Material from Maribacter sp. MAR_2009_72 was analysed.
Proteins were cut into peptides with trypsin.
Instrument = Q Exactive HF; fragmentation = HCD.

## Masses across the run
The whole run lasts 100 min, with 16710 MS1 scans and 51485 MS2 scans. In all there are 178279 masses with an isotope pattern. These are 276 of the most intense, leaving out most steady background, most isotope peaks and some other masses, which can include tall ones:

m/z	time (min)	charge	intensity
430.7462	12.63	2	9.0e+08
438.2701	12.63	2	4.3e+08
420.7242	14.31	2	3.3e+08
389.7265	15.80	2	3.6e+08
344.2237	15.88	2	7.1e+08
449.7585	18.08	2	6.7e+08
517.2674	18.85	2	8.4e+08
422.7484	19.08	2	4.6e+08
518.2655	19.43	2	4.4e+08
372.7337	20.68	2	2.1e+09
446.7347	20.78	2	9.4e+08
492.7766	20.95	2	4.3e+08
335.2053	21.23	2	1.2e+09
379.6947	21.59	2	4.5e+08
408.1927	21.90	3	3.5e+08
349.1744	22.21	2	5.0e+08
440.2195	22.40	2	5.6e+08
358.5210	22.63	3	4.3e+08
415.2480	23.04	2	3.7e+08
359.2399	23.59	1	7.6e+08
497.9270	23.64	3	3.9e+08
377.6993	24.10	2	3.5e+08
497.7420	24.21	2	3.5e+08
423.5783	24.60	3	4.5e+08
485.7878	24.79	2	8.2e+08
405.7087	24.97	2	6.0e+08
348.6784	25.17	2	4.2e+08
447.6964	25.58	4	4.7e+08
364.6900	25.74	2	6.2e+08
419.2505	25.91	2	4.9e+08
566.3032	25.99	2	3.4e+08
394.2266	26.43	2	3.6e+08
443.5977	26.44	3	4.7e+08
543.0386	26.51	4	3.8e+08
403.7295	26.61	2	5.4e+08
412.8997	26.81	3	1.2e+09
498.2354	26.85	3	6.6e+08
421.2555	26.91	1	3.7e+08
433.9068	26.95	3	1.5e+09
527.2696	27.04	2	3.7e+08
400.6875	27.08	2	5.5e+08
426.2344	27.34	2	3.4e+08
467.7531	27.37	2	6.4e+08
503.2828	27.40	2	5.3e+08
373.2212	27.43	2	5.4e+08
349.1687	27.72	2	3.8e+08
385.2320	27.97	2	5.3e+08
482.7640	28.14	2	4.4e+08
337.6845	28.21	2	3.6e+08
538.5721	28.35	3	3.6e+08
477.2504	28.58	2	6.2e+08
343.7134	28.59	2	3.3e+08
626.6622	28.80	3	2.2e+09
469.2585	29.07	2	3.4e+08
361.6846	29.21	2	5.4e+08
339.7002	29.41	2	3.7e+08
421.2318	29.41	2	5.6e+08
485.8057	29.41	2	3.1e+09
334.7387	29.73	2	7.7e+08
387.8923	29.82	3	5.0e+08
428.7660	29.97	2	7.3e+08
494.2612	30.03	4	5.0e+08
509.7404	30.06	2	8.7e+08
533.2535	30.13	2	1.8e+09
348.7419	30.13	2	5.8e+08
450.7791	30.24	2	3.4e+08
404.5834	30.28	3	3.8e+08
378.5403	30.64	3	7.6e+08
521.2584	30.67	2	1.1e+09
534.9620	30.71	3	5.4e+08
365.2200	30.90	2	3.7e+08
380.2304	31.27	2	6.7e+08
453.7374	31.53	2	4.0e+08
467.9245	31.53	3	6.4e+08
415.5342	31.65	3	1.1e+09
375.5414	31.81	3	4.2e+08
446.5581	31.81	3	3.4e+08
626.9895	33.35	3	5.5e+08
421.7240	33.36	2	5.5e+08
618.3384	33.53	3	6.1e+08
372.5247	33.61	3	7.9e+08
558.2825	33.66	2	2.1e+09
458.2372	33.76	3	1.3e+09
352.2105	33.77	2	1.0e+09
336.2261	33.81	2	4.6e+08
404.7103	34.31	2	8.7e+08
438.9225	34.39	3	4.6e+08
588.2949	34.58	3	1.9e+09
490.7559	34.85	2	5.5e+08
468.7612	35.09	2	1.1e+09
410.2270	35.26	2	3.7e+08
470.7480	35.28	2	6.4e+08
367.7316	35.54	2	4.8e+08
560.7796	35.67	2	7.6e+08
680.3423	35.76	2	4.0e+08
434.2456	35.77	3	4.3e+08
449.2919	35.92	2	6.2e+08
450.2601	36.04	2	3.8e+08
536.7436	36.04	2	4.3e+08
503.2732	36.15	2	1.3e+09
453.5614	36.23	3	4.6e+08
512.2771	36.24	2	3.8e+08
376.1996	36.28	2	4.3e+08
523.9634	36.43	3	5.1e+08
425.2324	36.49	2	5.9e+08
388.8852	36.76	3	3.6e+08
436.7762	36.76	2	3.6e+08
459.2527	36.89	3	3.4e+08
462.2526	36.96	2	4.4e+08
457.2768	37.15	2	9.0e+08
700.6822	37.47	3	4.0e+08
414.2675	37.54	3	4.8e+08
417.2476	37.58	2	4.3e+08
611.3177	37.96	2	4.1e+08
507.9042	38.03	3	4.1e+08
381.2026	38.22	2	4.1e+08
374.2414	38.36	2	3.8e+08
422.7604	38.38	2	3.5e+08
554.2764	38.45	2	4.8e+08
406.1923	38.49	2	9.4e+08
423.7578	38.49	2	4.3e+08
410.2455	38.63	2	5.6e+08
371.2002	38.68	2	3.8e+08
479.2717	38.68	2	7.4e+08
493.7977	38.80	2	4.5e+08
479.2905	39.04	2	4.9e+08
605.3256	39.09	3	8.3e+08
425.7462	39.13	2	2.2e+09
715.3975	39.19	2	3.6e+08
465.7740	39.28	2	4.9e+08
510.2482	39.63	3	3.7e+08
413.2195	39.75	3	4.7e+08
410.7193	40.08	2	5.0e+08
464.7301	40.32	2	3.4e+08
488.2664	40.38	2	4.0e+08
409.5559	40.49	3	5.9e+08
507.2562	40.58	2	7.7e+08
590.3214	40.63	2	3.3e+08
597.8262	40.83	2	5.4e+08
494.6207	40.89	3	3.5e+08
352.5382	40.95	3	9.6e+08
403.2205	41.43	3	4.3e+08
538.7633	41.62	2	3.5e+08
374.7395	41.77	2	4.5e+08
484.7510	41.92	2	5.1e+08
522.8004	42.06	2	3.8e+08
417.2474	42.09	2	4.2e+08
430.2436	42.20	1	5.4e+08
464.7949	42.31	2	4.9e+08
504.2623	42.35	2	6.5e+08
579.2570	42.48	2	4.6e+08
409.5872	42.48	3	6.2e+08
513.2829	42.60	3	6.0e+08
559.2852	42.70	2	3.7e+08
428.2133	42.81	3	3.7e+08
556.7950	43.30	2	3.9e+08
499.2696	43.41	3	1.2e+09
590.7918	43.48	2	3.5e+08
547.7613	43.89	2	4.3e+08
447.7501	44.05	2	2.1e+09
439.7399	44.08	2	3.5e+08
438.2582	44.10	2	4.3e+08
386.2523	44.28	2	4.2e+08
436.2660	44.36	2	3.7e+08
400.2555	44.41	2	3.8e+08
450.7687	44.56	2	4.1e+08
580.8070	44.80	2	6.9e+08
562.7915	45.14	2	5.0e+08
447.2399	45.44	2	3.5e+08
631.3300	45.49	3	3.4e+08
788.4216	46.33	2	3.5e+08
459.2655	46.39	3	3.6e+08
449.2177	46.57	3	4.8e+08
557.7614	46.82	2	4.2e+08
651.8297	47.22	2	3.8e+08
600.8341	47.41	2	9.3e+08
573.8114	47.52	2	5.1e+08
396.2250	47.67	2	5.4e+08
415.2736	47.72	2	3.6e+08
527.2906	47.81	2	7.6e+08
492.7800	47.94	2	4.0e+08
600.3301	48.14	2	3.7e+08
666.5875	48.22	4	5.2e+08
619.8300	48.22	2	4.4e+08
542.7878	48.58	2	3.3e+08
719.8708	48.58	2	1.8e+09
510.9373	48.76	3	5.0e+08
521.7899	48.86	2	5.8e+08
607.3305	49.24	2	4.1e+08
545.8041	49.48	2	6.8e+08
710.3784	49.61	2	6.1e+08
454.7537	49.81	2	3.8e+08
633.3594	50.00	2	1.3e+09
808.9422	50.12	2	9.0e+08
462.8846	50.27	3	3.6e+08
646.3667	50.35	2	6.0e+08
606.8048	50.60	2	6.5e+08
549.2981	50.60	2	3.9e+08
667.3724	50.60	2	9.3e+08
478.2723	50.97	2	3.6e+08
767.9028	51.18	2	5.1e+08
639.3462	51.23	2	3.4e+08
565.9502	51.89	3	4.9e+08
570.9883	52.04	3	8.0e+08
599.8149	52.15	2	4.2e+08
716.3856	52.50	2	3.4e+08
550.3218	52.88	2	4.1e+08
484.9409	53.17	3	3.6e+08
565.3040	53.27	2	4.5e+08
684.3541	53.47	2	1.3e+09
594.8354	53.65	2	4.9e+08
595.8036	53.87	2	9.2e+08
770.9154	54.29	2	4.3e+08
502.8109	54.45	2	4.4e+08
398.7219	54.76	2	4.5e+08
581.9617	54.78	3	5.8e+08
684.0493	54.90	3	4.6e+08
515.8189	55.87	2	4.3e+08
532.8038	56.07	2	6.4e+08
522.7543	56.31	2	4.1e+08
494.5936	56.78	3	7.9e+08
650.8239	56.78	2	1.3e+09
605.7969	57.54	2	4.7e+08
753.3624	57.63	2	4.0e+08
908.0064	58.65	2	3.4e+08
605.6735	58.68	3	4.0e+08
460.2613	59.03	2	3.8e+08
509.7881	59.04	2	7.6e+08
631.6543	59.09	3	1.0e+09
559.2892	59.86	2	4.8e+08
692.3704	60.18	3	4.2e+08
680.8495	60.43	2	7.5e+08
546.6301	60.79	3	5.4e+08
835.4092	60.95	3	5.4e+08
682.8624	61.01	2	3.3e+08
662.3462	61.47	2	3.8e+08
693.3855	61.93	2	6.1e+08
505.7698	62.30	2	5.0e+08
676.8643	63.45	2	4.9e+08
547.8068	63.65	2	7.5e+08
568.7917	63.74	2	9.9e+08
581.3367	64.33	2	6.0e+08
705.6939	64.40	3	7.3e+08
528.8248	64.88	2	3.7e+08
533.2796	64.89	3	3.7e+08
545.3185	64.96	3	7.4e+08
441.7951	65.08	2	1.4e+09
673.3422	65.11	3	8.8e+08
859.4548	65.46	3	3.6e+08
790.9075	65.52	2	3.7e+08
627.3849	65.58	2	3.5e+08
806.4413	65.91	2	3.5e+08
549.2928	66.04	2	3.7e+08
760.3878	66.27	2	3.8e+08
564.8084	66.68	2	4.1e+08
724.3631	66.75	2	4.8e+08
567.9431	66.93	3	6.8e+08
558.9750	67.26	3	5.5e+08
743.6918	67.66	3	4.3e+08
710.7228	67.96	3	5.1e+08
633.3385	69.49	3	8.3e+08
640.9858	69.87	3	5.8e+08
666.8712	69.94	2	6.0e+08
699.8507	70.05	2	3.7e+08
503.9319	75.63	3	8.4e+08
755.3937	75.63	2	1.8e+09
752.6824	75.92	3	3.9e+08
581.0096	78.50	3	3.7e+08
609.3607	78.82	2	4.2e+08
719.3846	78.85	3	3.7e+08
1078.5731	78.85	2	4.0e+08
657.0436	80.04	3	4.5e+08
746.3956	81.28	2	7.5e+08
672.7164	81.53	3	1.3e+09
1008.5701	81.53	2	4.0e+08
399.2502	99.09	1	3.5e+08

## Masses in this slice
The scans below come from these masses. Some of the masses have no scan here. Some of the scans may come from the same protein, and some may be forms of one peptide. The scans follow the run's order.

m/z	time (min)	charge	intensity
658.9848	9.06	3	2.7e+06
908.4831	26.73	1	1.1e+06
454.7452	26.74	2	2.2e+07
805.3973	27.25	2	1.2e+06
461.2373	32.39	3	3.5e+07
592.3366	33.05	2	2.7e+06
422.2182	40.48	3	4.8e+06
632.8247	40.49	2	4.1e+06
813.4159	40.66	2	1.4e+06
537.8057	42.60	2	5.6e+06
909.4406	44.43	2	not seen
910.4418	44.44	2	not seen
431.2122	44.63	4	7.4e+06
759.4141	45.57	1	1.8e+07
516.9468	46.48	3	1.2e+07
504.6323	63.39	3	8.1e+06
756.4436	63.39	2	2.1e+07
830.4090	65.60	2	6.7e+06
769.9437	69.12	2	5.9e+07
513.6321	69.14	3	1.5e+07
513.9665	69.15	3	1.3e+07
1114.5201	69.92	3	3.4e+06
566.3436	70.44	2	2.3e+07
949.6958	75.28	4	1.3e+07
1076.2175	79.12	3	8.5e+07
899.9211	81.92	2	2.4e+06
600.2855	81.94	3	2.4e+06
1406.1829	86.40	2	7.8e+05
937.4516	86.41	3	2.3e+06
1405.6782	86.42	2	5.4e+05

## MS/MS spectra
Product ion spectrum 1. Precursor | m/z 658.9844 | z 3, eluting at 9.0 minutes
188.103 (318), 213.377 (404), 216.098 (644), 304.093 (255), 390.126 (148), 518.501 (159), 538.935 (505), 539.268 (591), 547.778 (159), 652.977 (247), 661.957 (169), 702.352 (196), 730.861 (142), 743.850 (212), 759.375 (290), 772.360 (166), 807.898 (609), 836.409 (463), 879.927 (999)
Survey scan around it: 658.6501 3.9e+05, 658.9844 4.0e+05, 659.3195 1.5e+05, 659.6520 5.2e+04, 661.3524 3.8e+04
Possible sequences: no reliable match

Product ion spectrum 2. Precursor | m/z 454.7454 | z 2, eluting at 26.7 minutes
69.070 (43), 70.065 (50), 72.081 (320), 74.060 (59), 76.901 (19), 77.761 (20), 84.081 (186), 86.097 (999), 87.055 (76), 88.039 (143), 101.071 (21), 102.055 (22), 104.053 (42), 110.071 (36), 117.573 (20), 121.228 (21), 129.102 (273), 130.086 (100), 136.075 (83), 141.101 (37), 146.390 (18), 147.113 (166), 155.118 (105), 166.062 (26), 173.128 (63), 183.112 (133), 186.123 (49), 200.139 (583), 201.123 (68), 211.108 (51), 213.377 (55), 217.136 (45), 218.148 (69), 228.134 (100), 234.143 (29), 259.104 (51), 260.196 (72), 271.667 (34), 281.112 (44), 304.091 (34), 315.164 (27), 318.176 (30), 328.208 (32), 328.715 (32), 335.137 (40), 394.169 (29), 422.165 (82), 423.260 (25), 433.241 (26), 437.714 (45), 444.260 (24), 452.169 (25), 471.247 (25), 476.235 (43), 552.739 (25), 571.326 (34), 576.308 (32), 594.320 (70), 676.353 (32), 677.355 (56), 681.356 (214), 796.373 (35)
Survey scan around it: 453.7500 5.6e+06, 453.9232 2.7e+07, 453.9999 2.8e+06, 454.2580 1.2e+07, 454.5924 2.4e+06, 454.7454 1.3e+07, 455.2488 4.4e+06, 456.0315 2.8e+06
Possible sequences:
1. NLSGNYIK - 95%
Fragment ions: 84.081 is Imm-K-NH3; 86.097 is Imm-L/I; 87.055 is a1; 129.102 is y1-H2O; 130.086 is y1-NH3; 136.075 is Imm-Y; 147.113 is y1; 173.128 is internal LS-CO; 183.112 is internal LS-H2O; 200.139 is a2; 201.123 is internal LS; 211.108 is b2-NH3; 228.134 is b2; 259.104 is internal SGN; 260.196 is y2; 315.164 is b3; 335.137 is internal GNY; 422.165 is internal SGNY; 423.260 is y3; 594.320 is y5; 681.356 is y6

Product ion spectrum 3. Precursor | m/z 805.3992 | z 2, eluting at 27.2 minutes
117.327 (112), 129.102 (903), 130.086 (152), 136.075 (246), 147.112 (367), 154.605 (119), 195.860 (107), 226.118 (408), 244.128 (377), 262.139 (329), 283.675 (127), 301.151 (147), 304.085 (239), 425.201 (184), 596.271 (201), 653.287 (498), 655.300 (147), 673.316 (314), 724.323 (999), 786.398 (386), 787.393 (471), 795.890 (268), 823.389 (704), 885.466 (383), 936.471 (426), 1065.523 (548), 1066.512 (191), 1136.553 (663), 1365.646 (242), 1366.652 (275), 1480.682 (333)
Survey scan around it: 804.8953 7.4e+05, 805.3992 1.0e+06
Possible sequences:
1. KDTQAEIVAGGNYDK isolated at M+1 - 99%
Fragment ions: 129.102 is y1-H2O; 130.086 is y1-NH3; 136.075 is Imm-Y; 147.112 is y1; 226.118 is b2-H2O; 244.128 is b2; 262.139 is y2; 301.151 is internal TQA; 425.201 is y3; 596.271 is y5; 653.287 is y6; 655.300 is b6-H2O; 673.316 is b6; 724.323 is y7; 786.398 is b7; 795.890 is precursor-H2O++; 823.389 is y8; 885.466 is b8; 936.471 is y9; 1065.523 is y10; 1136.553 is y11; 1365.646 is y13; 1366.652 is y13 iso1; 1480.682 is y14

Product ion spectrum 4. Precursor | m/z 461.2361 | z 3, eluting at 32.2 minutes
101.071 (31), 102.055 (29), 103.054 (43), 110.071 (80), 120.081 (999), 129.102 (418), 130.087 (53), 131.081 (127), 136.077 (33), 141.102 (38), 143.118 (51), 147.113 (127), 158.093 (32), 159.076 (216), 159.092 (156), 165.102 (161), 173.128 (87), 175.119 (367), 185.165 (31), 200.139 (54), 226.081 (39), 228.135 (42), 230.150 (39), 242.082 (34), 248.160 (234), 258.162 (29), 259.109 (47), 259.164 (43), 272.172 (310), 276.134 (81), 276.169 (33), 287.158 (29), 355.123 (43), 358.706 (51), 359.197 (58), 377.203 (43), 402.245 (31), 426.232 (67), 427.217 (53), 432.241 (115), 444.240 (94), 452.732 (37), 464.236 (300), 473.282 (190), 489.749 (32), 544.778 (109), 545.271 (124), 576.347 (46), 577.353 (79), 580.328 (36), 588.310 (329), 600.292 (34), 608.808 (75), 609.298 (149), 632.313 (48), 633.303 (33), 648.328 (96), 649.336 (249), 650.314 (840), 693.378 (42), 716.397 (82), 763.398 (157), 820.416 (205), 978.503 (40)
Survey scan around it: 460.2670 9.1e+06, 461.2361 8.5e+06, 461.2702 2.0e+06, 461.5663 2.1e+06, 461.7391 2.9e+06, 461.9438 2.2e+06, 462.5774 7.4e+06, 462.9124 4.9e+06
Possible sequences:
1. FQQDFKDANIR - 90%
Protein: Cytochrome c-type biogenesis protein CcsB (SAMN05192545_1608, A0ABY0UEM1, Maribacter dokdonensis)
Fragment ions: 101.071 is Imm-Q; 120.081 is Imm-F; 158.093 is y1-NH3; 175.119 is y1; 259.109 is b2-NH3; 276.134 is b2; 358.706 is y6++; 402.245 is y3; 432.241 is y7++; 473.282 is y4; 489.749 is y8++; 544.778 is y9-H2O++; 545.271 is y9-NH3++; 588.310 is y5; 608.808 is y10-H2O++; 609.298 is y10-NH3++; 716.397 is y6; 978.503 is y8

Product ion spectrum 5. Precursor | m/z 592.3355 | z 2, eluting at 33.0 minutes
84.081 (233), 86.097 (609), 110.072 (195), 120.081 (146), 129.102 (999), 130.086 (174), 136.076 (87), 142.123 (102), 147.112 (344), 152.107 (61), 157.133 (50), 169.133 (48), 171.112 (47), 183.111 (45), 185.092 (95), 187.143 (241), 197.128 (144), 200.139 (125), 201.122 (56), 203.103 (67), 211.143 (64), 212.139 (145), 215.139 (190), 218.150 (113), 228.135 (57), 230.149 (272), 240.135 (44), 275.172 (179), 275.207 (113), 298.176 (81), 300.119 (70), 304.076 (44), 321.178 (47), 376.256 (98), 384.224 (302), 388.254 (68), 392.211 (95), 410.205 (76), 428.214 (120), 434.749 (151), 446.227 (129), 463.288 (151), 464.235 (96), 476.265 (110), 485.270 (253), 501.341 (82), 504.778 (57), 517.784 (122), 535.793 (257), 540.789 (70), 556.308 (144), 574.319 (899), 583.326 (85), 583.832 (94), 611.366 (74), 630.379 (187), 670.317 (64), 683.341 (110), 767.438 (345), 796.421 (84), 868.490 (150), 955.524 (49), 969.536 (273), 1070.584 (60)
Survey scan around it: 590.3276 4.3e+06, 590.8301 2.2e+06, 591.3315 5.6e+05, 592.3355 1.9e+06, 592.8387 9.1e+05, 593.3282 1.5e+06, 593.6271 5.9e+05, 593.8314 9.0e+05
Possible sequences:
1. LTTTHELLGAK - 99%
Fragment ions: 84.081 is Imm-K-NH3; 86.097 is Imm-L/I; 110.072 is Imm-H; 129.102 is y1-H2O; 130.086 is y1-NH3; 147.112 is y1; 171.112 is internal LG; 185.092 is internal TT-H2O; 187.143 is a2; 197.128 is b2-H2O; 200.139 is y2-H2O; 201.122 is y2-NH3; 203.103 is internal TT; 215.139 is b2; 218.150 is y2; 275.172 is y3; 298.176 is b3-H2O; 384.224 is y7++; 388.254 is y4; 434.749 is y8++; 476.265 is y9-H2O++; 485.270 is y9++; 501.341 is y5; 535.793 is y10++; 583.326 is precursor-H2O++; 583.832 is precursor-NH3++; 630.379 is y6; 683.341 is b6; 767.438 is y7; 796.421 is b7; 868.490 is y8; 969.536 is y9; 1070.584 is y10

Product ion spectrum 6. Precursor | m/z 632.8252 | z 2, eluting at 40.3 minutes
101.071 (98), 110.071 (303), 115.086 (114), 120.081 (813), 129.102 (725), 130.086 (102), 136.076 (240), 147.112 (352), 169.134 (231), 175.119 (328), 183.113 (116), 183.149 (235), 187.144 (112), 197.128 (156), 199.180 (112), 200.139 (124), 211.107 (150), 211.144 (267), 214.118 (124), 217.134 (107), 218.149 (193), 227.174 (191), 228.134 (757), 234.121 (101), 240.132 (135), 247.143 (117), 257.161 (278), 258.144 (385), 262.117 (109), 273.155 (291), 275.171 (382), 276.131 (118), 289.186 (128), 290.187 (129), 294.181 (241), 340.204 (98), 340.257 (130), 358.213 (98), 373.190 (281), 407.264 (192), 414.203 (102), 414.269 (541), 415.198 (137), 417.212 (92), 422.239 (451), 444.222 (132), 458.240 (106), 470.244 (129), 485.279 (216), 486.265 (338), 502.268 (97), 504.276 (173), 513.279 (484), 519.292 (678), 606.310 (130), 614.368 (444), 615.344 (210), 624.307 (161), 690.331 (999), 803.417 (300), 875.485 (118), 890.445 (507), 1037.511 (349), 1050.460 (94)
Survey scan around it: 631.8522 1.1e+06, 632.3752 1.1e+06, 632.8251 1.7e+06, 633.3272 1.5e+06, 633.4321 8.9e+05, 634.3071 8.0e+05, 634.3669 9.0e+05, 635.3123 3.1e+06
Possible sequences:
1. LNFSIGYTGHR - 99%
Fragment ions: 110.071 is Imm-H; 120.081 is Imm-F; 136.076 is Imm-Y; 175.119 is y1; 200.139 is a2; 211.107 is b2-NH3; 228.134 is b2; 240.132 is internal SIG-H2O; 258.144 is internal SIG; 444.222 is b4-H2O; 470.244 is y4; 624.307 is precursor-NH3++; 690.331 is y6; 803.417 is y7; 890.445 is y8; 1037.511 is y9

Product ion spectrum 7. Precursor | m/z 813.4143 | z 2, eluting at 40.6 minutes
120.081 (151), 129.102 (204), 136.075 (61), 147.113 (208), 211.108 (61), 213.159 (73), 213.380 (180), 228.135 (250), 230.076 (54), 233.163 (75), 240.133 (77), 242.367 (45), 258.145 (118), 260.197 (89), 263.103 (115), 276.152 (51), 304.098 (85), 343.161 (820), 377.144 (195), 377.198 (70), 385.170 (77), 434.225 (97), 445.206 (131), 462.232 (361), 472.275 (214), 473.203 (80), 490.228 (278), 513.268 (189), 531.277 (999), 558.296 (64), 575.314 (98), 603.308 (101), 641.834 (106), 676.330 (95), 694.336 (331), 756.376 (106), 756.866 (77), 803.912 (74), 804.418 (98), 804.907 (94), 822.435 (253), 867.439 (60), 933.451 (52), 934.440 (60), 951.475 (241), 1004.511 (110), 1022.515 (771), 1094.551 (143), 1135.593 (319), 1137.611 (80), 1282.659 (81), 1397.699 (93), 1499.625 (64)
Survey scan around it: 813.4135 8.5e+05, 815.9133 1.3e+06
Possible sequences:
1. LNDFIAEKYPGTEK isolated at M+1 - 99%
Protein: Cytochrome c-type biogenesis protein CcsB (SAMN05192545_1608, A0ABY0UEM1, Maribacter dokdonensis)
Fragment ions: 120.081 is Imm-F; 129.102 is y1-H2O; 136.075 is Imm-Y; 147.113 is y1; 211.108 is b2-NH3; 228.135 is b2; 230.076 is internal ND; 258.145 is y2-H2O; 263.103 is internal DF; 276.152 is y2; 343.161 is b3; 377.144 is internal NDF; 377.198 is y3; 385.170 is internal PGTE; 434.225 is y4; 462.232 is a4; 473.203 is b4-NH3; 490.228 is b4; 513.268 is y5-H2O; 531.277 is y5; 575.314 is a5; 603.308 is b5; 641.834 is y11++; 676.330 is y6-H2O; 694.336 is y6; 756.376 is y13++; 803.912 is precursor-H2O++; 804.418 is y7-H2O; 822.435 is y7; 933.451 is y8-H2O; 934.440 is y8-NH3; 951.475 is y8; 1004.511 is y9-H2O; 1022.515 is y9; 1094.551 is b9; 1135.593 is y10; 1282.659 is y11; 1397.699 is y12

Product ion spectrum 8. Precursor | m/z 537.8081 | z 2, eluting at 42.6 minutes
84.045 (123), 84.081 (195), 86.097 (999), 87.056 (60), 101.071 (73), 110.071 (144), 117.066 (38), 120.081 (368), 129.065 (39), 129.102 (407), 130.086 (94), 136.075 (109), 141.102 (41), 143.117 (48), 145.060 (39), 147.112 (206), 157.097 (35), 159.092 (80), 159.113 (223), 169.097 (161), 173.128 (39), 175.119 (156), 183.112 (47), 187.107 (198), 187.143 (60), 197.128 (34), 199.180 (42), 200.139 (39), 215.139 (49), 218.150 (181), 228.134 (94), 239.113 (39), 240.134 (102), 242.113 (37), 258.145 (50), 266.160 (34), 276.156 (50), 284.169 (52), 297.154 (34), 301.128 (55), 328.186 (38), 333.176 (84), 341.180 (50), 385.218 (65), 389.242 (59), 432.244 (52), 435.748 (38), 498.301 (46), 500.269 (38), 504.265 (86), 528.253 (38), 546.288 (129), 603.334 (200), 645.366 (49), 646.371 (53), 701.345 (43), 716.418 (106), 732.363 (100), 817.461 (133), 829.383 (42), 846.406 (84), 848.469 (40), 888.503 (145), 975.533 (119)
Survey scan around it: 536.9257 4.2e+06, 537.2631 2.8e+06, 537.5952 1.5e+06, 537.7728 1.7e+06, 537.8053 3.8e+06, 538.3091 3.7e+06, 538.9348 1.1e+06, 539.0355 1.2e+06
Possible sequences:
1. VSATIVDLEK - 99%
Fragment ions: 84.045 is Imm-E-H2O; 84.081 is Imm-K-NH3; 86.097 is Imm-L/I; 129.102 is y1-H2O; 130.086 is y1-NH3; 147.112 is y1; 159.113 is a2; 169.097 is b2-H2O; 187.107 is b2; 187.143 is internal TI-CO; 197.128 is internal TI-H2O; 215.139 is internal TI; 240.134 is b3-H2O; 258.145 is b3; 276.156 is y2; 328.186 is internal IVD; 341.180 is b4-H2O; 389.242 is y3; 435.748 is y8-H2O++; 504.265 is y4; 603.334 is y5; 716.418 is y6; 817.461 is y7; 888.503 is y8; 975.533 is y9

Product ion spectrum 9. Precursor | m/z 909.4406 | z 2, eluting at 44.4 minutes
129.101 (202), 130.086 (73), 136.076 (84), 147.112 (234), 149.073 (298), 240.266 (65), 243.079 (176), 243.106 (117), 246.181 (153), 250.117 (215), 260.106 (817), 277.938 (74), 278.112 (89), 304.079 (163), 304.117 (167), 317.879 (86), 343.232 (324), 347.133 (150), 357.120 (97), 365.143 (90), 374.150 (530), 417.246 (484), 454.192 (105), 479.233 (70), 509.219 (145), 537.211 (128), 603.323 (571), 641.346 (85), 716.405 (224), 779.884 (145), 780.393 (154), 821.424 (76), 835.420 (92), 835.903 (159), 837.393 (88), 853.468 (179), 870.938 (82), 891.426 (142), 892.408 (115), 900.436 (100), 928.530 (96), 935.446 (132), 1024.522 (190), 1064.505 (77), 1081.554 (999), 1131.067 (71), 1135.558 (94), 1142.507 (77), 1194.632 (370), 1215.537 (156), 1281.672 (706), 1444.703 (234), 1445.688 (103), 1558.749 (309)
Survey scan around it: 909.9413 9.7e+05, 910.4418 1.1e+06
Possible sequences:
1. MQNYSLGGNHLWGNVK - 99%
Fragment ions: 129.101 is y1-H2O; 130.086 is y1-NH3; 136.076 is Imm-Y; 147.112 is y1; 243.079 is b2-NH3; 243.106 is internal QN; 246.181 is y2; 250.117 is internal NY-CO; 260.106 is b2; 278.112 is internal NY; 347.133 is internal NYS-H2O; 357.120 is b3-NH3; 365.143 is internal NYS; 374.150 is b3; 417.246 is y4; 509.219 is a4; 537.211 is b4; 603.323 is y5; 641.346 is y12++; 716.405 is y6; 779.884 is y14++; 780.393 is y14++ iso1; 835.420 is y15-NH3++; 853.468 is y7; 900.436 is precursor-H2O++; 1024.522 is y9; 1081.554 is y10; 1194.632 is y11; 1215.537 is b11; 1281.672 is y12; 1558.749 is y14

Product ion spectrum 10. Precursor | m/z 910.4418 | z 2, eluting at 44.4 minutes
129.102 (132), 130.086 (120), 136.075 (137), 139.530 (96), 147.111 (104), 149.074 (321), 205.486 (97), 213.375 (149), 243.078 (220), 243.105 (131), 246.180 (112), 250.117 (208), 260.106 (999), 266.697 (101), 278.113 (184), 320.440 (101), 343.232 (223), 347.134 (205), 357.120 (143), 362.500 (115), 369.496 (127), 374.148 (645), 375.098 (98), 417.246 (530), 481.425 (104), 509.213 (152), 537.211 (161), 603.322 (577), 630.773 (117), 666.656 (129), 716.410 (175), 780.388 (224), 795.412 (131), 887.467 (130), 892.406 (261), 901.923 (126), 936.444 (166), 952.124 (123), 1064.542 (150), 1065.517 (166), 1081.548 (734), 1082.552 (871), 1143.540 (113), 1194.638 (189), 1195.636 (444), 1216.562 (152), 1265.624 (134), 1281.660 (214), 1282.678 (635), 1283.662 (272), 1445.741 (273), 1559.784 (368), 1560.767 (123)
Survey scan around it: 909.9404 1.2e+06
Possible sequences:
1. MQNYSLGGNHLWGNVK isolated at M+2 - 99%
Fragment ions: 129.102 is y1-H2O; 130.086 is y1-NH3; 136.075 is Imm-Y; 147.111 is y1; 243.078 is b2-NH3; 246.180 is y2; 250.117 is internal NY-CO; 260.106 is b2; 278.113 is internal NY; 357.120 is b3-NH3; 374.148 is b3; 417.246 is y4; 509.213 is a4; 537.211 is b4; 603.322 is y5; 716.410 is y6; 1081.548 is y10; 1082.552 is y10 iso1; 1194.638 is y11; 1195.636 is y11 iso1; 1281.660 is y12

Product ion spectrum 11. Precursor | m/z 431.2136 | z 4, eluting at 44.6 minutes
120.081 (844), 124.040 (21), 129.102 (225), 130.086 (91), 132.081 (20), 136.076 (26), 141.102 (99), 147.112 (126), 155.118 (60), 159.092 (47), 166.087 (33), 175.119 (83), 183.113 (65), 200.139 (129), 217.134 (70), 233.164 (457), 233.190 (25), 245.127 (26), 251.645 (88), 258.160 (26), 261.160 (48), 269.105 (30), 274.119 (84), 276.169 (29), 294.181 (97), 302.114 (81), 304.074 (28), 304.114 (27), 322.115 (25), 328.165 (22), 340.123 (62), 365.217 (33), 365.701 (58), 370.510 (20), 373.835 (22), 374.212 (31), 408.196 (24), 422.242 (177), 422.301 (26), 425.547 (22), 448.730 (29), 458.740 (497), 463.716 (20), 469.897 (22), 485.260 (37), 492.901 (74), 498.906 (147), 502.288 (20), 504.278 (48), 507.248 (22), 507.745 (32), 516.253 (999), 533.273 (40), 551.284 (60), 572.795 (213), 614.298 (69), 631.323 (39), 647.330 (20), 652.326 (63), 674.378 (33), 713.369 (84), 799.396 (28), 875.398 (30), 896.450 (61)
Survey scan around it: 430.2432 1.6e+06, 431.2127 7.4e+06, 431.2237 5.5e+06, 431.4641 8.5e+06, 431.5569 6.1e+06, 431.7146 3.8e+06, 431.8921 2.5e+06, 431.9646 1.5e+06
Possible sequences:
1. NISDHMKPFTEGAFK - 99%
Fragment ions: 120.081 is Imm-F; 129.102 is y1-H2O; 130.086 is y1-NH3; 147.112 is y1; 183.113 is y3++; 200.139 is a2; 276.169 is y2-H2O; 294.181 is y2; 322.115 is internal SDH-H2O; 340.123 is internal SDH; 365.217 is y3; 422.242 is y4; 448.730 is y8++; 469.897 is y12+++; 498.906 is y13+++; 533.273 is y5-H2O; 551.284 is y5; 652.326 is y6; 799.396 is y7; 896.450 is y8

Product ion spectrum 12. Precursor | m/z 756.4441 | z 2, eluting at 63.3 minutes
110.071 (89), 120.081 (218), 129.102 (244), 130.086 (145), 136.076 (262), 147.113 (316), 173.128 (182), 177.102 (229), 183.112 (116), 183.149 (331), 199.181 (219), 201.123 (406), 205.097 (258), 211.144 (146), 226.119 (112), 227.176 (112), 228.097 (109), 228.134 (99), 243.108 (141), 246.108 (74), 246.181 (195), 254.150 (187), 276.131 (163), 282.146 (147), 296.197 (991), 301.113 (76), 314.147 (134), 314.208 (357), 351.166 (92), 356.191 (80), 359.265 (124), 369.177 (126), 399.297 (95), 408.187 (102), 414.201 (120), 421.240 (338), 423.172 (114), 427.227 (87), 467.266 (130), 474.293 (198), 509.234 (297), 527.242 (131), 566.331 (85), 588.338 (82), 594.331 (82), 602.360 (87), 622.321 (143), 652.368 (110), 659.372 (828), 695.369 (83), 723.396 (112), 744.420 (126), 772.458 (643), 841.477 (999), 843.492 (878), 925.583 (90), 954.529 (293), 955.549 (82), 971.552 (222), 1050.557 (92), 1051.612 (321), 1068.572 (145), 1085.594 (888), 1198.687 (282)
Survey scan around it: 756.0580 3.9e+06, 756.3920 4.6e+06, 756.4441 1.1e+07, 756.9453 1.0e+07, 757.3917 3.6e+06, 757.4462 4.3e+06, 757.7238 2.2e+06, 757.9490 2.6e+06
Possible sequences:
1. LSLLNQALGQDIVK - 99%
Protein: Cytochrome c-type biogenesis protein CcsB (SAMN05192545_1608, A0ABY0UEM1, Maribacter dokdonensis)
Fragment ions: 129.102 is y1-H2O; 130.086 is y1-NH3; 147.113 is y1; 173.128 is a2; 183.112 is b2-H2O; 199.181 is internal LL-CO; 201.123 is b2; 227.176 is internal LL; 228.134 is internal LN; 243.108 is internal NQ; 246.181 is y2; 296.197 is b3-H2O; 301.113 is internal GQD; 314.147 is internal NQA; 314.208 is b3; 356.191 is internal LNQ; 359.265 is y3; 414.201 is internal LGQD; 427.227 is internal LNQA; 474.293 is y4; 652.368 is b6-NH3; 659.372 is y6; 723.396 is b7-NH3; 772.458 is y7; 843.492 is y8; 954.529 is y9-NH3; 971.552 is y9; 1068.572 is y10-NH3; 1085.594 is y10; 1198.687 is y11

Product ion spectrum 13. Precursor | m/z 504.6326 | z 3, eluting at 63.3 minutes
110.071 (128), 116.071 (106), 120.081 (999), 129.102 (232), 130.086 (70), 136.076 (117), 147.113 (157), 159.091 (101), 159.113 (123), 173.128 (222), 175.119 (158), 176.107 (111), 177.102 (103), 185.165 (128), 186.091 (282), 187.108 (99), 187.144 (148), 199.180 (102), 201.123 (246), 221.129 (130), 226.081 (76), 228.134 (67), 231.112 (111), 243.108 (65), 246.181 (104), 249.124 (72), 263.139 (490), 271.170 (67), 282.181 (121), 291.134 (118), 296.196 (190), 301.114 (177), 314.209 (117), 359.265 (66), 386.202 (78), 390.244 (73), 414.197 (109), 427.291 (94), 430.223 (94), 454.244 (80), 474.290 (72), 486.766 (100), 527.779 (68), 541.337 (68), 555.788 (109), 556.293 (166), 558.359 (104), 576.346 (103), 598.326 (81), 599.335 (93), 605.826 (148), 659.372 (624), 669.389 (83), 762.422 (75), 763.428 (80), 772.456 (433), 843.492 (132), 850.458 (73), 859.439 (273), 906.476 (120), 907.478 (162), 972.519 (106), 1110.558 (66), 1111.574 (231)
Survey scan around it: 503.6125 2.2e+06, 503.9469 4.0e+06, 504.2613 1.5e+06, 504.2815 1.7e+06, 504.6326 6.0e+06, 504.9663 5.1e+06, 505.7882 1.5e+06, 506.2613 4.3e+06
The same neutral mass as scan 12, at another charge and at about the same time. The peaks in common include that scan's b3, y1, y2, y3, y4, y6, y7 and y8.
Possible sequences:
1. LSLLNQALGQDIVK - 99%
Protein: Cytochrome c-type biogenesis protein CcsB (SAMN05192545_1608, A0ABY0UEM1, Maribacter dokdonensis)
Fragment ions: 129.102 is y1-H2O; 130.086 is y1-NH3; 147.113 is y1; 173.128 is a2; 201.123 is b2; 246.181 is y2; 296.196 is b3-H2O; 301.114 is internal GQD; 314.209 is b3; 359.265 is y3; 414.197 is internal LGQD; 427.291 is b4; 474.290 is y4; 541.337 is b5; 659.372 is y6; 669.389 is b6; 772.456 is y7; 843.492 is y8
Probably mixed in: VSLVGFGSWSVSKR, charge 3, m/z 503.61; its peaks: 175.119 is y1; 187.108 is b2; 390.244 is y3; 576.346 is y5; 762.422 is y6; 906.476 is y8

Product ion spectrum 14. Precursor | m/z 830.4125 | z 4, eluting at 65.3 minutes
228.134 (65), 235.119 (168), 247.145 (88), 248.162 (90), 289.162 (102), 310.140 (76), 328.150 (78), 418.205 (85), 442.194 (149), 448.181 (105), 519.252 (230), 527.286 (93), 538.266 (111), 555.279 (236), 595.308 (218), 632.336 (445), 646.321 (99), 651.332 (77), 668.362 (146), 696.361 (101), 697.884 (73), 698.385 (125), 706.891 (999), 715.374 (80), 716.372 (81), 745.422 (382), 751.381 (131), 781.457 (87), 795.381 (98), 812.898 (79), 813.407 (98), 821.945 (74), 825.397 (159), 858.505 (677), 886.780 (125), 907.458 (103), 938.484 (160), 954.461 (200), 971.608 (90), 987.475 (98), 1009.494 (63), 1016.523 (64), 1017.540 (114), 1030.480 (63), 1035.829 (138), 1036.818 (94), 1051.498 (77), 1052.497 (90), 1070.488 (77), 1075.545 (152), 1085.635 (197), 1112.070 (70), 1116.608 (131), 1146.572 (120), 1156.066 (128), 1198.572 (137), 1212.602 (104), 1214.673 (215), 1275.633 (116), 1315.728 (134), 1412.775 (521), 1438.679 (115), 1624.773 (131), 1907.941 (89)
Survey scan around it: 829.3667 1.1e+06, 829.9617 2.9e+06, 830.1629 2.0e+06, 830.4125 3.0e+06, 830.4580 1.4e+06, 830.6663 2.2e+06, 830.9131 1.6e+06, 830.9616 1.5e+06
Possible sequences:
1. VIFANDPHIGFAQPSVWYEAHIETPSYTK isolated at M+1 - 90%
2. VIFAN[Deamidated]DPHIGFAQPSVWYEAHIETPSYTK - 5%
Either deamidation, or the instrument picked a heavier isotope.
Fragment ions for the first candidate: 248.162 is y2; 310.140 is internal ETP-H2O; 328.150 is internal ETP; 448.181 is internal FAND; 538.266 is y9++; 595.308 is y5; 696.361 is y6; 812.898 is y13++; 825.397 is y7; 886.780 is y23+++; 938.484 is y8; 954.461 is y16++; 1009.494 is y17-H2O++; 1035.829 is y27+++; 1075.545 is y9; 1146.572 is y10; 1156.066 is y20++; 1212.602 is y21++; 1275.633 is y11; 1438.679 is y12; 1624.773 is y13; 1907.941 is y16

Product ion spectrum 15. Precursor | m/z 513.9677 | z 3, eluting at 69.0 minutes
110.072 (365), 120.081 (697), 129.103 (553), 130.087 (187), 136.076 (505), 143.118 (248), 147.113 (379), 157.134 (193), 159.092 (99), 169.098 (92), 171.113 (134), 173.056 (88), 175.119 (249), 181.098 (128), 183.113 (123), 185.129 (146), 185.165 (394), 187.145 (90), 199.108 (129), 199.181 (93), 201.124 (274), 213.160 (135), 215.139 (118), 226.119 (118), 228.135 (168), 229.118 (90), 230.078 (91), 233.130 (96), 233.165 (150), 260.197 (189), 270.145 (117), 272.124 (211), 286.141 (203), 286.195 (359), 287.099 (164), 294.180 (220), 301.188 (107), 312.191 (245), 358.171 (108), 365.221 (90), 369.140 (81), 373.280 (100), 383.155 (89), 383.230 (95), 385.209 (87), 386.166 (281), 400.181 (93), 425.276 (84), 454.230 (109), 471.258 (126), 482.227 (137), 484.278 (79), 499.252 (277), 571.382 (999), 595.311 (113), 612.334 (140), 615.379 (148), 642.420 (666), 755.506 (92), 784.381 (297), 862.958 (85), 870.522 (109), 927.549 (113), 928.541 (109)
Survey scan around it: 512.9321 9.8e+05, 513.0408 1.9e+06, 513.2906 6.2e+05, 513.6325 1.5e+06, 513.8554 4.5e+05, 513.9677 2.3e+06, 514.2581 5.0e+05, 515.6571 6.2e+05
Possible sequences:
1. INDGVLGDIAPTILK isolated at M+1 - 99%
Fragment ions: 129.103 is y1-H2O; 130.087 is y1-NH3; 147.113 is y1; 187.145 is y3++; 228.135 is b2; 260.197 is y2; 270.145 is internal APT; 272.124 is internal DGV; 286.141 is internal LGD; 286.195 is y5++; 287.099 is internal NDG; 294.180 is internal PTI-H2O; 312.191 is internal PTI; 373.280 is y3; 383.155 is b4-NH3; 383.230 is internal IAPT; 385.209 is internal DGVL; 386.166 is internal NDGV; 400.181 is b4; 425.276 is internal PTIL; 471.258 is a5; 482.227 is b5-NH3; 499.252 is b5; 571.382 is y5; 595.311 is b6-NH3; 612.334 is b6; 642.420 is y6; 755.506 is y7; 784.381 is b8; 870.522 is y8; 927.549 is y9

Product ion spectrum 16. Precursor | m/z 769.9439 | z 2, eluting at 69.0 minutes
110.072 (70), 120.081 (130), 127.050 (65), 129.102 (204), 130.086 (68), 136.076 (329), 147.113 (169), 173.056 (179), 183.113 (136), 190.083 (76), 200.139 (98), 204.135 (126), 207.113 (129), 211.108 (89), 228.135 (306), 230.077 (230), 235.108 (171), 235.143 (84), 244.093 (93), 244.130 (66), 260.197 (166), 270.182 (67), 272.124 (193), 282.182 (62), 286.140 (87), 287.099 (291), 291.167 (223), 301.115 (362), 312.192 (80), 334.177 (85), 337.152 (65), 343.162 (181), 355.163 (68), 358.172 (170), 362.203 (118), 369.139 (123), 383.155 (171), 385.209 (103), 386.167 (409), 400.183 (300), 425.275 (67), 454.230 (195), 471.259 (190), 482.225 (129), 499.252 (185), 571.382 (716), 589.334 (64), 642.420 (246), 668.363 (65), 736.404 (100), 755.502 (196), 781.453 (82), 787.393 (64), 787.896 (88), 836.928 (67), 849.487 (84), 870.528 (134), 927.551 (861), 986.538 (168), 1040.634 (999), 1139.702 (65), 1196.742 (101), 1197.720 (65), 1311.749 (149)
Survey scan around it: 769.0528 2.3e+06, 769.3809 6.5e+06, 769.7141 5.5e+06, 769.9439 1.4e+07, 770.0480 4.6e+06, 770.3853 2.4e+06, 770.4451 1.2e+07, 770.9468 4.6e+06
Possible sequences:
1. INDGVLGDIAPTILK - 99%
Fragment ions: 129.102 is y1-H2O; 130.086 is y1-NH3; 147.113 is y1; 173.056 is internal DG; 200.139 is a2; 211.108 is b2-NH3; 228.135 is b2; 230.077 is internal ND; 260.197 is y2; 270.182 is internal GVL; 272.124 is internal DGV; 282.182 is internal IAP; 286.140 is internal LGD; 287.099 is internal NDG; 312.192 is internal PTI; 343.162 is b3; 383.155 is b4-NH3; 385.209 is internal DGVL; 386.167 is internal NDGV; 400.183 is b4; 425.275 is internal PTIL; 471.259 is a5; 482.225 is b5-NH3; 499.252 is b5; 571.382 is y5; 642.420 is y6; 755.502 is y7; 870.528 is y8; 927.551 is y9; 1040.634 is y10; 1139.702 is y11; 1311.749 is y13

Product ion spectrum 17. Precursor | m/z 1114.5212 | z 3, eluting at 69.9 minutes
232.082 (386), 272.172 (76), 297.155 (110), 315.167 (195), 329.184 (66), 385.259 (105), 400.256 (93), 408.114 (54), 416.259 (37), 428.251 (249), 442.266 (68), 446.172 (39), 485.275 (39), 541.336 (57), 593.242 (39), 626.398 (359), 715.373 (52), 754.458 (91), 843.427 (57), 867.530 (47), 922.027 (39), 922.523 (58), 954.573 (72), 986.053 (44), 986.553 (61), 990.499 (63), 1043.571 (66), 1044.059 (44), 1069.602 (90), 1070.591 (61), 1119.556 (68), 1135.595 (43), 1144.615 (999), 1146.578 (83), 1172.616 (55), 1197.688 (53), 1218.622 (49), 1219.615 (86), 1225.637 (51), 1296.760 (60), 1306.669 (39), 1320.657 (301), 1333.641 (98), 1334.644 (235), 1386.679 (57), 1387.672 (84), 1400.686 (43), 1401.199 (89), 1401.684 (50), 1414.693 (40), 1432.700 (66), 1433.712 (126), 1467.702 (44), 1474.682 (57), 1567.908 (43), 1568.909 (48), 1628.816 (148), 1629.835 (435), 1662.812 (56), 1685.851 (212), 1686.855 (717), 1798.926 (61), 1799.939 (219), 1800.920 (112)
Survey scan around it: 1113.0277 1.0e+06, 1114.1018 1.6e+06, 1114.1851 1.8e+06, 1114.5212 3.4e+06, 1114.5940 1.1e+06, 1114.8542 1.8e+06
Possible sequences: unassigned
Some peaks fit a peptide that may have been co-isolated: VSQIIGPVVDVEFQSGADLPR, charge 2, m/z 1113.60; its peaks: 272.172 is y2; 315.167 is b3; 385.259 is y3; 428.251 is b4; 541.336 is b5; 715.373 is y7; 843.427 is y8; 990.499 is y9; 1333.641 is y12; 1432.700 is y13; 1685.851 is y16; 1798.926 is y17

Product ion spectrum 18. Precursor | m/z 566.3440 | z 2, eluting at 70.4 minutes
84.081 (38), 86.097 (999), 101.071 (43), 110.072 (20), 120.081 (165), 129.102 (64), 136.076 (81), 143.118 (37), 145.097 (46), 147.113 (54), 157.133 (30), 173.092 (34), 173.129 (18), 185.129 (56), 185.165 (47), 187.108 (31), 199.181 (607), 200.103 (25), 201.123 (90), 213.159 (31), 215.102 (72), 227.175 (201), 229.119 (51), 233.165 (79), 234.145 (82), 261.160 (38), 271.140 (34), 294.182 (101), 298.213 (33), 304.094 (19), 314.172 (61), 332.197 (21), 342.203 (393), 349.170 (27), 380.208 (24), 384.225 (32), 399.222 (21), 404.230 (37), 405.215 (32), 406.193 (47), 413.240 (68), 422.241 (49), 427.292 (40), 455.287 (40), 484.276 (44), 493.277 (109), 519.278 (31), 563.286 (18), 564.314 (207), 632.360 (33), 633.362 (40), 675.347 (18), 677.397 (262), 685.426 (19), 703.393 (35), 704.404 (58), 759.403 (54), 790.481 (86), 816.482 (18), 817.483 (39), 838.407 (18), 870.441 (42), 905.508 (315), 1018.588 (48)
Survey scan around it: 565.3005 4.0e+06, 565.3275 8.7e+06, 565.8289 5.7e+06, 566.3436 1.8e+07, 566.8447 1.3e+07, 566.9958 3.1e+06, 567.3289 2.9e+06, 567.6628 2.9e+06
Possible sequences:
1. LLDILAAQFK - 99%
Fragment ions: 84.081 is Imm-K-NH3; 86.097 is Imm-L/I; 101.071 is Imm-Q; 120.081 is Imm-F; 129.102 is y1-H2O; 147.113 is y1; 157.133 is internal LA-CO; 185.129 is internal LA; 199.181 is a2; 200.103 is internal AQ; 201.123 is internal LD-CO; 227.175 is b2; 229.119 is internal LD; 271.140 is internal AAQ; 294.182 is y2; 298.213 is internal ILA; 342.203 is b3; 384.225 is internal LAAQ; 404.230 is y3-H2O; 405.215 is y3-NH3; 413.240 is internal DILA; 422.241 is y3; 427.292 is a4; 455.287 is b4; 493.277 is y4; 564.314 is y5; 677.397 is y6; 790.481 is y7; 905.508 is y8; 1018.588 is y9

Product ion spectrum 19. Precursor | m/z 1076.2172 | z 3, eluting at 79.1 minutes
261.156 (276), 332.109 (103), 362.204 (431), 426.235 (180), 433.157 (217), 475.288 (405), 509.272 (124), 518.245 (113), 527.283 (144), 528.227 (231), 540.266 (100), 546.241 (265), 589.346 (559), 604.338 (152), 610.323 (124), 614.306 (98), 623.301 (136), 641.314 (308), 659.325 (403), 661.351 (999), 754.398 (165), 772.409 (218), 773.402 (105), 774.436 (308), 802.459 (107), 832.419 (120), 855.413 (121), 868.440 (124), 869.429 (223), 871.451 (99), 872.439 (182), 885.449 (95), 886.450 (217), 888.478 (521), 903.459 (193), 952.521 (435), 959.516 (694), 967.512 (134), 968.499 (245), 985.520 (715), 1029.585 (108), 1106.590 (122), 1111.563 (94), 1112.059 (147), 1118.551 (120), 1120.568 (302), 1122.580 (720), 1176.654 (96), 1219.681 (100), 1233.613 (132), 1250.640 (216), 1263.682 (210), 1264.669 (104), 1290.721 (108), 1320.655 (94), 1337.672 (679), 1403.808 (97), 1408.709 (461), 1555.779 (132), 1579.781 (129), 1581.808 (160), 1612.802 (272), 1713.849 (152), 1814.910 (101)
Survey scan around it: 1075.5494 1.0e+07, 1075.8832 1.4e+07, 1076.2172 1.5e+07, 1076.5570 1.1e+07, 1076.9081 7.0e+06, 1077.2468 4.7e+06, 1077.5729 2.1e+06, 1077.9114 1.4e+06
Possible sequences: unidentified
Some peaks fit a peptide that may have been co-isolated: RPGNVLSIDPGLALNQGNFSFNLNVPFAVR, charge 3, m/z 1076.24; its peaks: 589.346 is y5; 802.459 is y7; 952.521 is b9; 1029.585 is y9; 1106.590 is b11; 1176.654 is y10; 1219.681 is b12; 1263.682 is y11; 1290.721 is b13; 1403.808 is b14; 1581.808 is y14

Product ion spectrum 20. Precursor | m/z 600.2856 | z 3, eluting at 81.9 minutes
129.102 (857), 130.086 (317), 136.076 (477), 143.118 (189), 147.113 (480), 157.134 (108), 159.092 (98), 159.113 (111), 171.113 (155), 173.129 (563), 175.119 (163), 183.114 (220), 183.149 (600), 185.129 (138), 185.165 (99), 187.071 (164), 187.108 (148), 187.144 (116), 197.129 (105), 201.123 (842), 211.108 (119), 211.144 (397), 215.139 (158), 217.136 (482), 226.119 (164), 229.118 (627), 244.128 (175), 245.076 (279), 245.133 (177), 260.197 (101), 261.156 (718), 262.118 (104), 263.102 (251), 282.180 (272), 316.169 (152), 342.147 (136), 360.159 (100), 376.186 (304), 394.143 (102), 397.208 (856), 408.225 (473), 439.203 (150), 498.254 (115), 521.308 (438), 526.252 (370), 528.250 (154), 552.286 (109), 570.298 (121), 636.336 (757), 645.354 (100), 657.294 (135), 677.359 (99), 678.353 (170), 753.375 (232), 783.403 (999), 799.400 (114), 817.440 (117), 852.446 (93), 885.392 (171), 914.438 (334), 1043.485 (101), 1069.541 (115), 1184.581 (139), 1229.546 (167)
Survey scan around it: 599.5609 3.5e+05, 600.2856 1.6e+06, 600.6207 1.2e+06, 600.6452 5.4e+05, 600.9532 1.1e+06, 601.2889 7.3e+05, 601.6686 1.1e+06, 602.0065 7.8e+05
Possible sequences:
1. EVMPLADEMFDLFNK - 99%
Fragment ions: 129.102 is y1-H2O; 130.086 is y1-NH3; 147.113 is y1; 157.134 is internal LA-CO; 183.149 is internal PL-CO; 185.129 is internal LA; 187.071 is internal AD; 201.123 is a2; 211.108 is b2-H2O; 211.144 is internal PL; 229.118 is b2; 244.128 is y2-NH3; 245.076 is internal DE; 261.156 is y2; 262.118 is internal FN; 263.102 is internal FD; 282.180 is internal PLA; 342.147 is b3-H2O; 360.159 is b3; 376.186 is internal FDL; 394.143 is internal MFD; 397.208 is internal PLAD; 408.225 is y3; 439.203 is b4-H2O; 521.308 is y4; 526.252 is internal PLADE; 552.286 is b5-H2O; 570.298 is b5; 636.336 is y5; 657.294 is internal PLADEM; 783.403 is y6; 914.438 is y7; 1043.485 is y8; 1229.546 is y10

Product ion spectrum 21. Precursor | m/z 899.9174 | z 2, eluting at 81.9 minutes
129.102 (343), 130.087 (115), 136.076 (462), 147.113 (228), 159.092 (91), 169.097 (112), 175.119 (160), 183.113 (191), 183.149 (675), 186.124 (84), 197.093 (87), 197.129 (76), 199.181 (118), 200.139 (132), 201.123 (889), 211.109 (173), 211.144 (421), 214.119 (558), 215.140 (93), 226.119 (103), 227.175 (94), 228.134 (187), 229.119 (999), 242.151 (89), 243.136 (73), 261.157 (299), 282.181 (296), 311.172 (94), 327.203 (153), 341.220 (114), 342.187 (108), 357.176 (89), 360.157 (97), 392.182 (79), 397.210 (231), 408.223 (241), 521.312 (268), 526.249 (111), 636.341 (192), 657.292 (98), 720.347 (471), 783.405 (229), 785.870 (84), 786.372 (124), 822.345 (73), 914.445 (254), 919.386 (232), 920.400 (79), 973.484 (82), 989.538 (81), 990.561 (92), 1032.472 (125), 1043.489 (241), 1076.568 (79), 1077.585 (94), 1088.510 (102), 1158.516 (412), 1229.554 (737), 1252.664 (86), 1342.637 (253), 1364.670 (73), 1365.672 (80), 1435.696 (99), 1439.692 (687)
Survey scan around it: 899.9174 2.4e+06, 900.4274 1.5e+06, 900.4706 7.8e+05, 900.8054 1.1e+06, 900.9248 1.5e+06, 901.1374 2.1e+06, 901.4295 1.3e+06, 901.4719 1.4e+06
Same neutral mass as scan 20, in a different charge state and at about the same time. Shared peaks include that scan's y2, y3, y4, y5, y6, y7, y8 and y10.
Possible sequences:
1. EVMPLADEMFDLFNK - 90%
Fragment ions: 129.102 is y1-H2O; 130.087 is y1-NH3; 147.113 is y1; 183.149 is internal PL-CO; 201.123 is a2; 211.109 is b2-H2O; 211.144 is internal PL; 229.119 is b2; 261.157 is y2; 282.181 is internal PLA; 342.187 is internal MPL; 360.157 is b3; 397.210 is internal PLAD; 408.223 is y3; 521.312 is y4; 526.249 is internal PLADE; 636.341 is y5; 657.292 is internal PLADEM; 720.347 is y12++; 783.405 is y6; 785.870 is y13++; 786.372 is y13++ iso1; 914.445 is y7; 1043.489 is y8; 1158.516 is y9; 1229.554 is y10; 1342.637 is y11; 1439.692 is y12

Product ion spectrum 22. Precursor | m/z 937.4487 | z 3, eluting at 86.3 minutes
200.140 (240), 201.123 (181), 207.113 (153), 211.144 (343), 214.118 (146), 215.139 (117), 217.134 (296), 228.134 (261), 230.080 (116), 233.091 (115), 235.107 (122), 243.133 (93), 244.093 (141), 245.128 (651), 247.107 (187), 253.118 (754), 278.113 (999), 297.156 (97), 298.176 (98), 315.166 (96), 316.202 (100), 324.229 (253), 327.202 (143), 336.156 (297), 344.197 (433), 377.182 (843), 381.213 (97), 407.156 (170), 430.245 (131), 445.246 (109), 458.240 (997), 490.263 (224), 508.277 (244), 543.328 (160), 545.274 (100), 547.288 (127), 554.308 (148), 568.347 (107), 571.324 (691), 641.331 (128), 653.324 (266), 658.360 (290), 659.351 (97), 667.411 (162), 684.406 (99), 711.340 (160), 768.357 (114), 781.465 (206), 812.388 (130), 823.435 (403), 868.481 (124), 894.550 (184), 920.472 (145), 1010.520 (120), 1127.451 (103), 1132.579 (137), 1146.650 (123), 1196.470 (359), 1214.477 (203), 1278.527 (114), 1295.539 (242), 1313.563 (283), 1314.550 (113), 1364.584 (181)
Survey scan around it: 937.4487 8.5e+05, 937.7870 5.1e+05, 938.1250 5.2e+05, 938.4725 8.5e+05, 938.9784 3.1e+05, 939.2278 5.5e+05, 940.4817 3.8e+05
Possible sequences:
1. YNVLYDDDESVYTSPIIPFVNISF - 90%
Fragment ions: 235.107 is y2-H2O; 253.118 is y2; 278.113 is b2; 297.156 is internal NIS-H2O; 298.176 is internal SPI; 315.166 is internal NIS; 324.229 is internal PII; 327.202 is internal NVL; 344.197 is internal PFV; 377.182 is b3; 458.240 is internal PFVN; 490.263 is b4; 568.347 is internal PIIPF; 571.324 is internal PFVNI; 653.324 is b5; 658.360 is internal PFVNIS; 768.357 is b6; 823.435 is y7; 1127.451 is b9; 1146.650 is y10; 1196.470 is b10-H2O; 1214.477 is b10; 1295.539 is b11-H2O; 1313.563 is b11

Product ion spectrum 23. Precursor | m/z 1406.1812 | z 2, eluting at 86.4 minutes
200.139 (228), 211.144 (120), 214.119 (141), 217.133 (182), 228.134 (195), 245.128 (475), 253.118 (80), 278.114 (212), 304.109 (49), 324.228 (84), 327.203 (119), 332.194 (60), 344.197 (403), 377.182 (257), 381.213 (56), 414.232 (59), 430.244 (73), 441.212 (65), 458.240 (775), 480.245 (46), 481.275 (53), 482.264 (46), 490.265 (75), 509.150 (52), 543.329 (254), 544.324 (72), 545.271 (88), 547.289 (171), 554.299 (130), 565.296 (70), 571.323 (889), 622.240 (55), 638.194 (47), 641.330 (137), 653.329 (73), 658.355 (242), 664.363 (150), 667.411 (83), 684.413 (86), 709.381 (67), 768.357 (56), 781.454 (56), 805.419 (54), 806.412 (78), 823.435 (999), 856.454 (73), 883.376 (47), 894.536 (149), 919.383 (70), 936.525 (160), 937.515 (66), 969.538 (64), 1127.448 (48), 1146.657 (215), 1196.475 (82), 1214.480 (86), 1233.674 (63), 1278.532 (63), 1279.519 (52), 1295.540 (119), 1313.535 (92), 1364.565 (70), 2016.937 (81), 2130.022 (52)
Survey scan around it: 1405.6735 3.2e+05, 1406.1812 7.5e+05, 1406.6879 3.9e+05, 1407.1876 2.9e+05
Possible sequences:
1. YNVLYDDDESVYTSPIIPFVNISF isolated at M+1 - 99%
Fragment ions: 253.118 is y2; 278.114 is b2; 324.228 is internal PII; 327.203 is internal NVL; 344.197 is internal PFV; 377.182 is b3; 414.232 is internal VNIS; 458.240 is internal PFVN; 480.245 is y4; 490.265 is b4; 509.150 is internal YDDD; 571.323 is internal PFVNI; 653.329 is b5; 658.355 is internal PFVNIS; 768.357 is b6; 805.419 is y7-H2O; 806.412 is y7-NH3; 823.435 is y7; 883.376 is b7; 936.525 is y8; 1127.448 is b9; 1146.657 is y10; 1196.475 is b10-H2O; 1214.480 is b10; 1233.674 is y11; 1295.540 is b11-H2O

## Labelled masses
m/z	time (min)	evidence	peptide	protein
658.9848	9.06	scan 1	unassigned	-
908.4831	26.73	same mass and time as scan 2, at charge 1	NLSGNYIK	-
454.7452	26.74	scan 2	NLSGNYIK	-
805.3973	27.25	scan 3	KDTQAEIVAGGNYDK isolated at M+1	-
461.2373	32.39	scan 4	FQQDFKDANIR	Cytochrome c-type biogenesis protein CcsB (A0ABY0UEM1)
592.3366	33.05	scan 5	LTTTHELLGAK	-
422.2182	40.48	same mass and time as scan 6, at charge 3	LNFSIGYTGHR	-
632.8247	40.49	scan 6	LNFSIGYTGHR	-
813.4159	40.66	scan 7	LNDFIAEKYPGTEK isolated at M+1	Cytochrome c-type biogenesis protein CcsB (A0ABY0UEM1)
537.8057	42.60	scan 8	VSATIVDLEK	-
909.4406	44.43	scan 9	MQNYSLGGNHLWGNVK	-
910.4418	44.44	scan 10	MQNYSLGGNHLWGNVK isolated at M+2	-
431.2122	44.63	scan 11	NISDHMKPFTEGAFK	-
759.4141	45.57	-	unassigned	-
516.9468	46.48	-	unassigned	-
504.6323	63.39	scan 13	LSLLNQALGQDIVK	Cytochrome c-type biogenesis protein CcsB (A0ABY0UEM1)
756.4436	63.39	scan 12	LSLLNQALGQDIVK	Cytochrome c-type biogenesis protein CcsB (A0ABY0UEM1)
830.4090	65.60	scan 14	VIFANDPHIGFAQPSVWYEAHIETPSYTK isolated at M+1	-
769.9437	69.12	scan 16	INDGVLGDIAPTILK	-
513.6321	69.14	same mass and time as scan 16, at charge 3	INDGVLGDIAPTILK	-
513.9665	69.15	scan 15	INDGVLGDIAPTILK isolated at M+1	-
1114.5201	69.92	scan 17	unassigned	-
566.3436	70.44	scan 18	LLDILAAQFK	-
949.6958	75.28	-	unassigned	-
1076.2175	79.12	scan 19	unassigned	-
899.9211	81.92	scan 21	EVMPLADEMFDLFNK	-
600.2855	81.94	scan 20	EVMPLADEMFDLFNK	-
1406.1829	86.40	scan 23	YNVLYDDDESVYTSPIIPFVNISF isolated at M+1	-
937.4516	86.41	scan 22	YNVLYDDDESVYTSPIIPFVNISF	-
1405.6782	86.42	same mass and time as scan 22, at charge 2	YNVLYDDDESVYTSPIIPFVNISF	-

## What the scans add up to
- Scans 4, 7, 12 and 13: 3 peptides of Cytochrome c-type biogenesis protein CcsB (SAMN05192545_1608, A0ABY0UEM1, Maribacter dokdonensis). These scans cover residues 361-374 and 636-660 of its 1059 residues.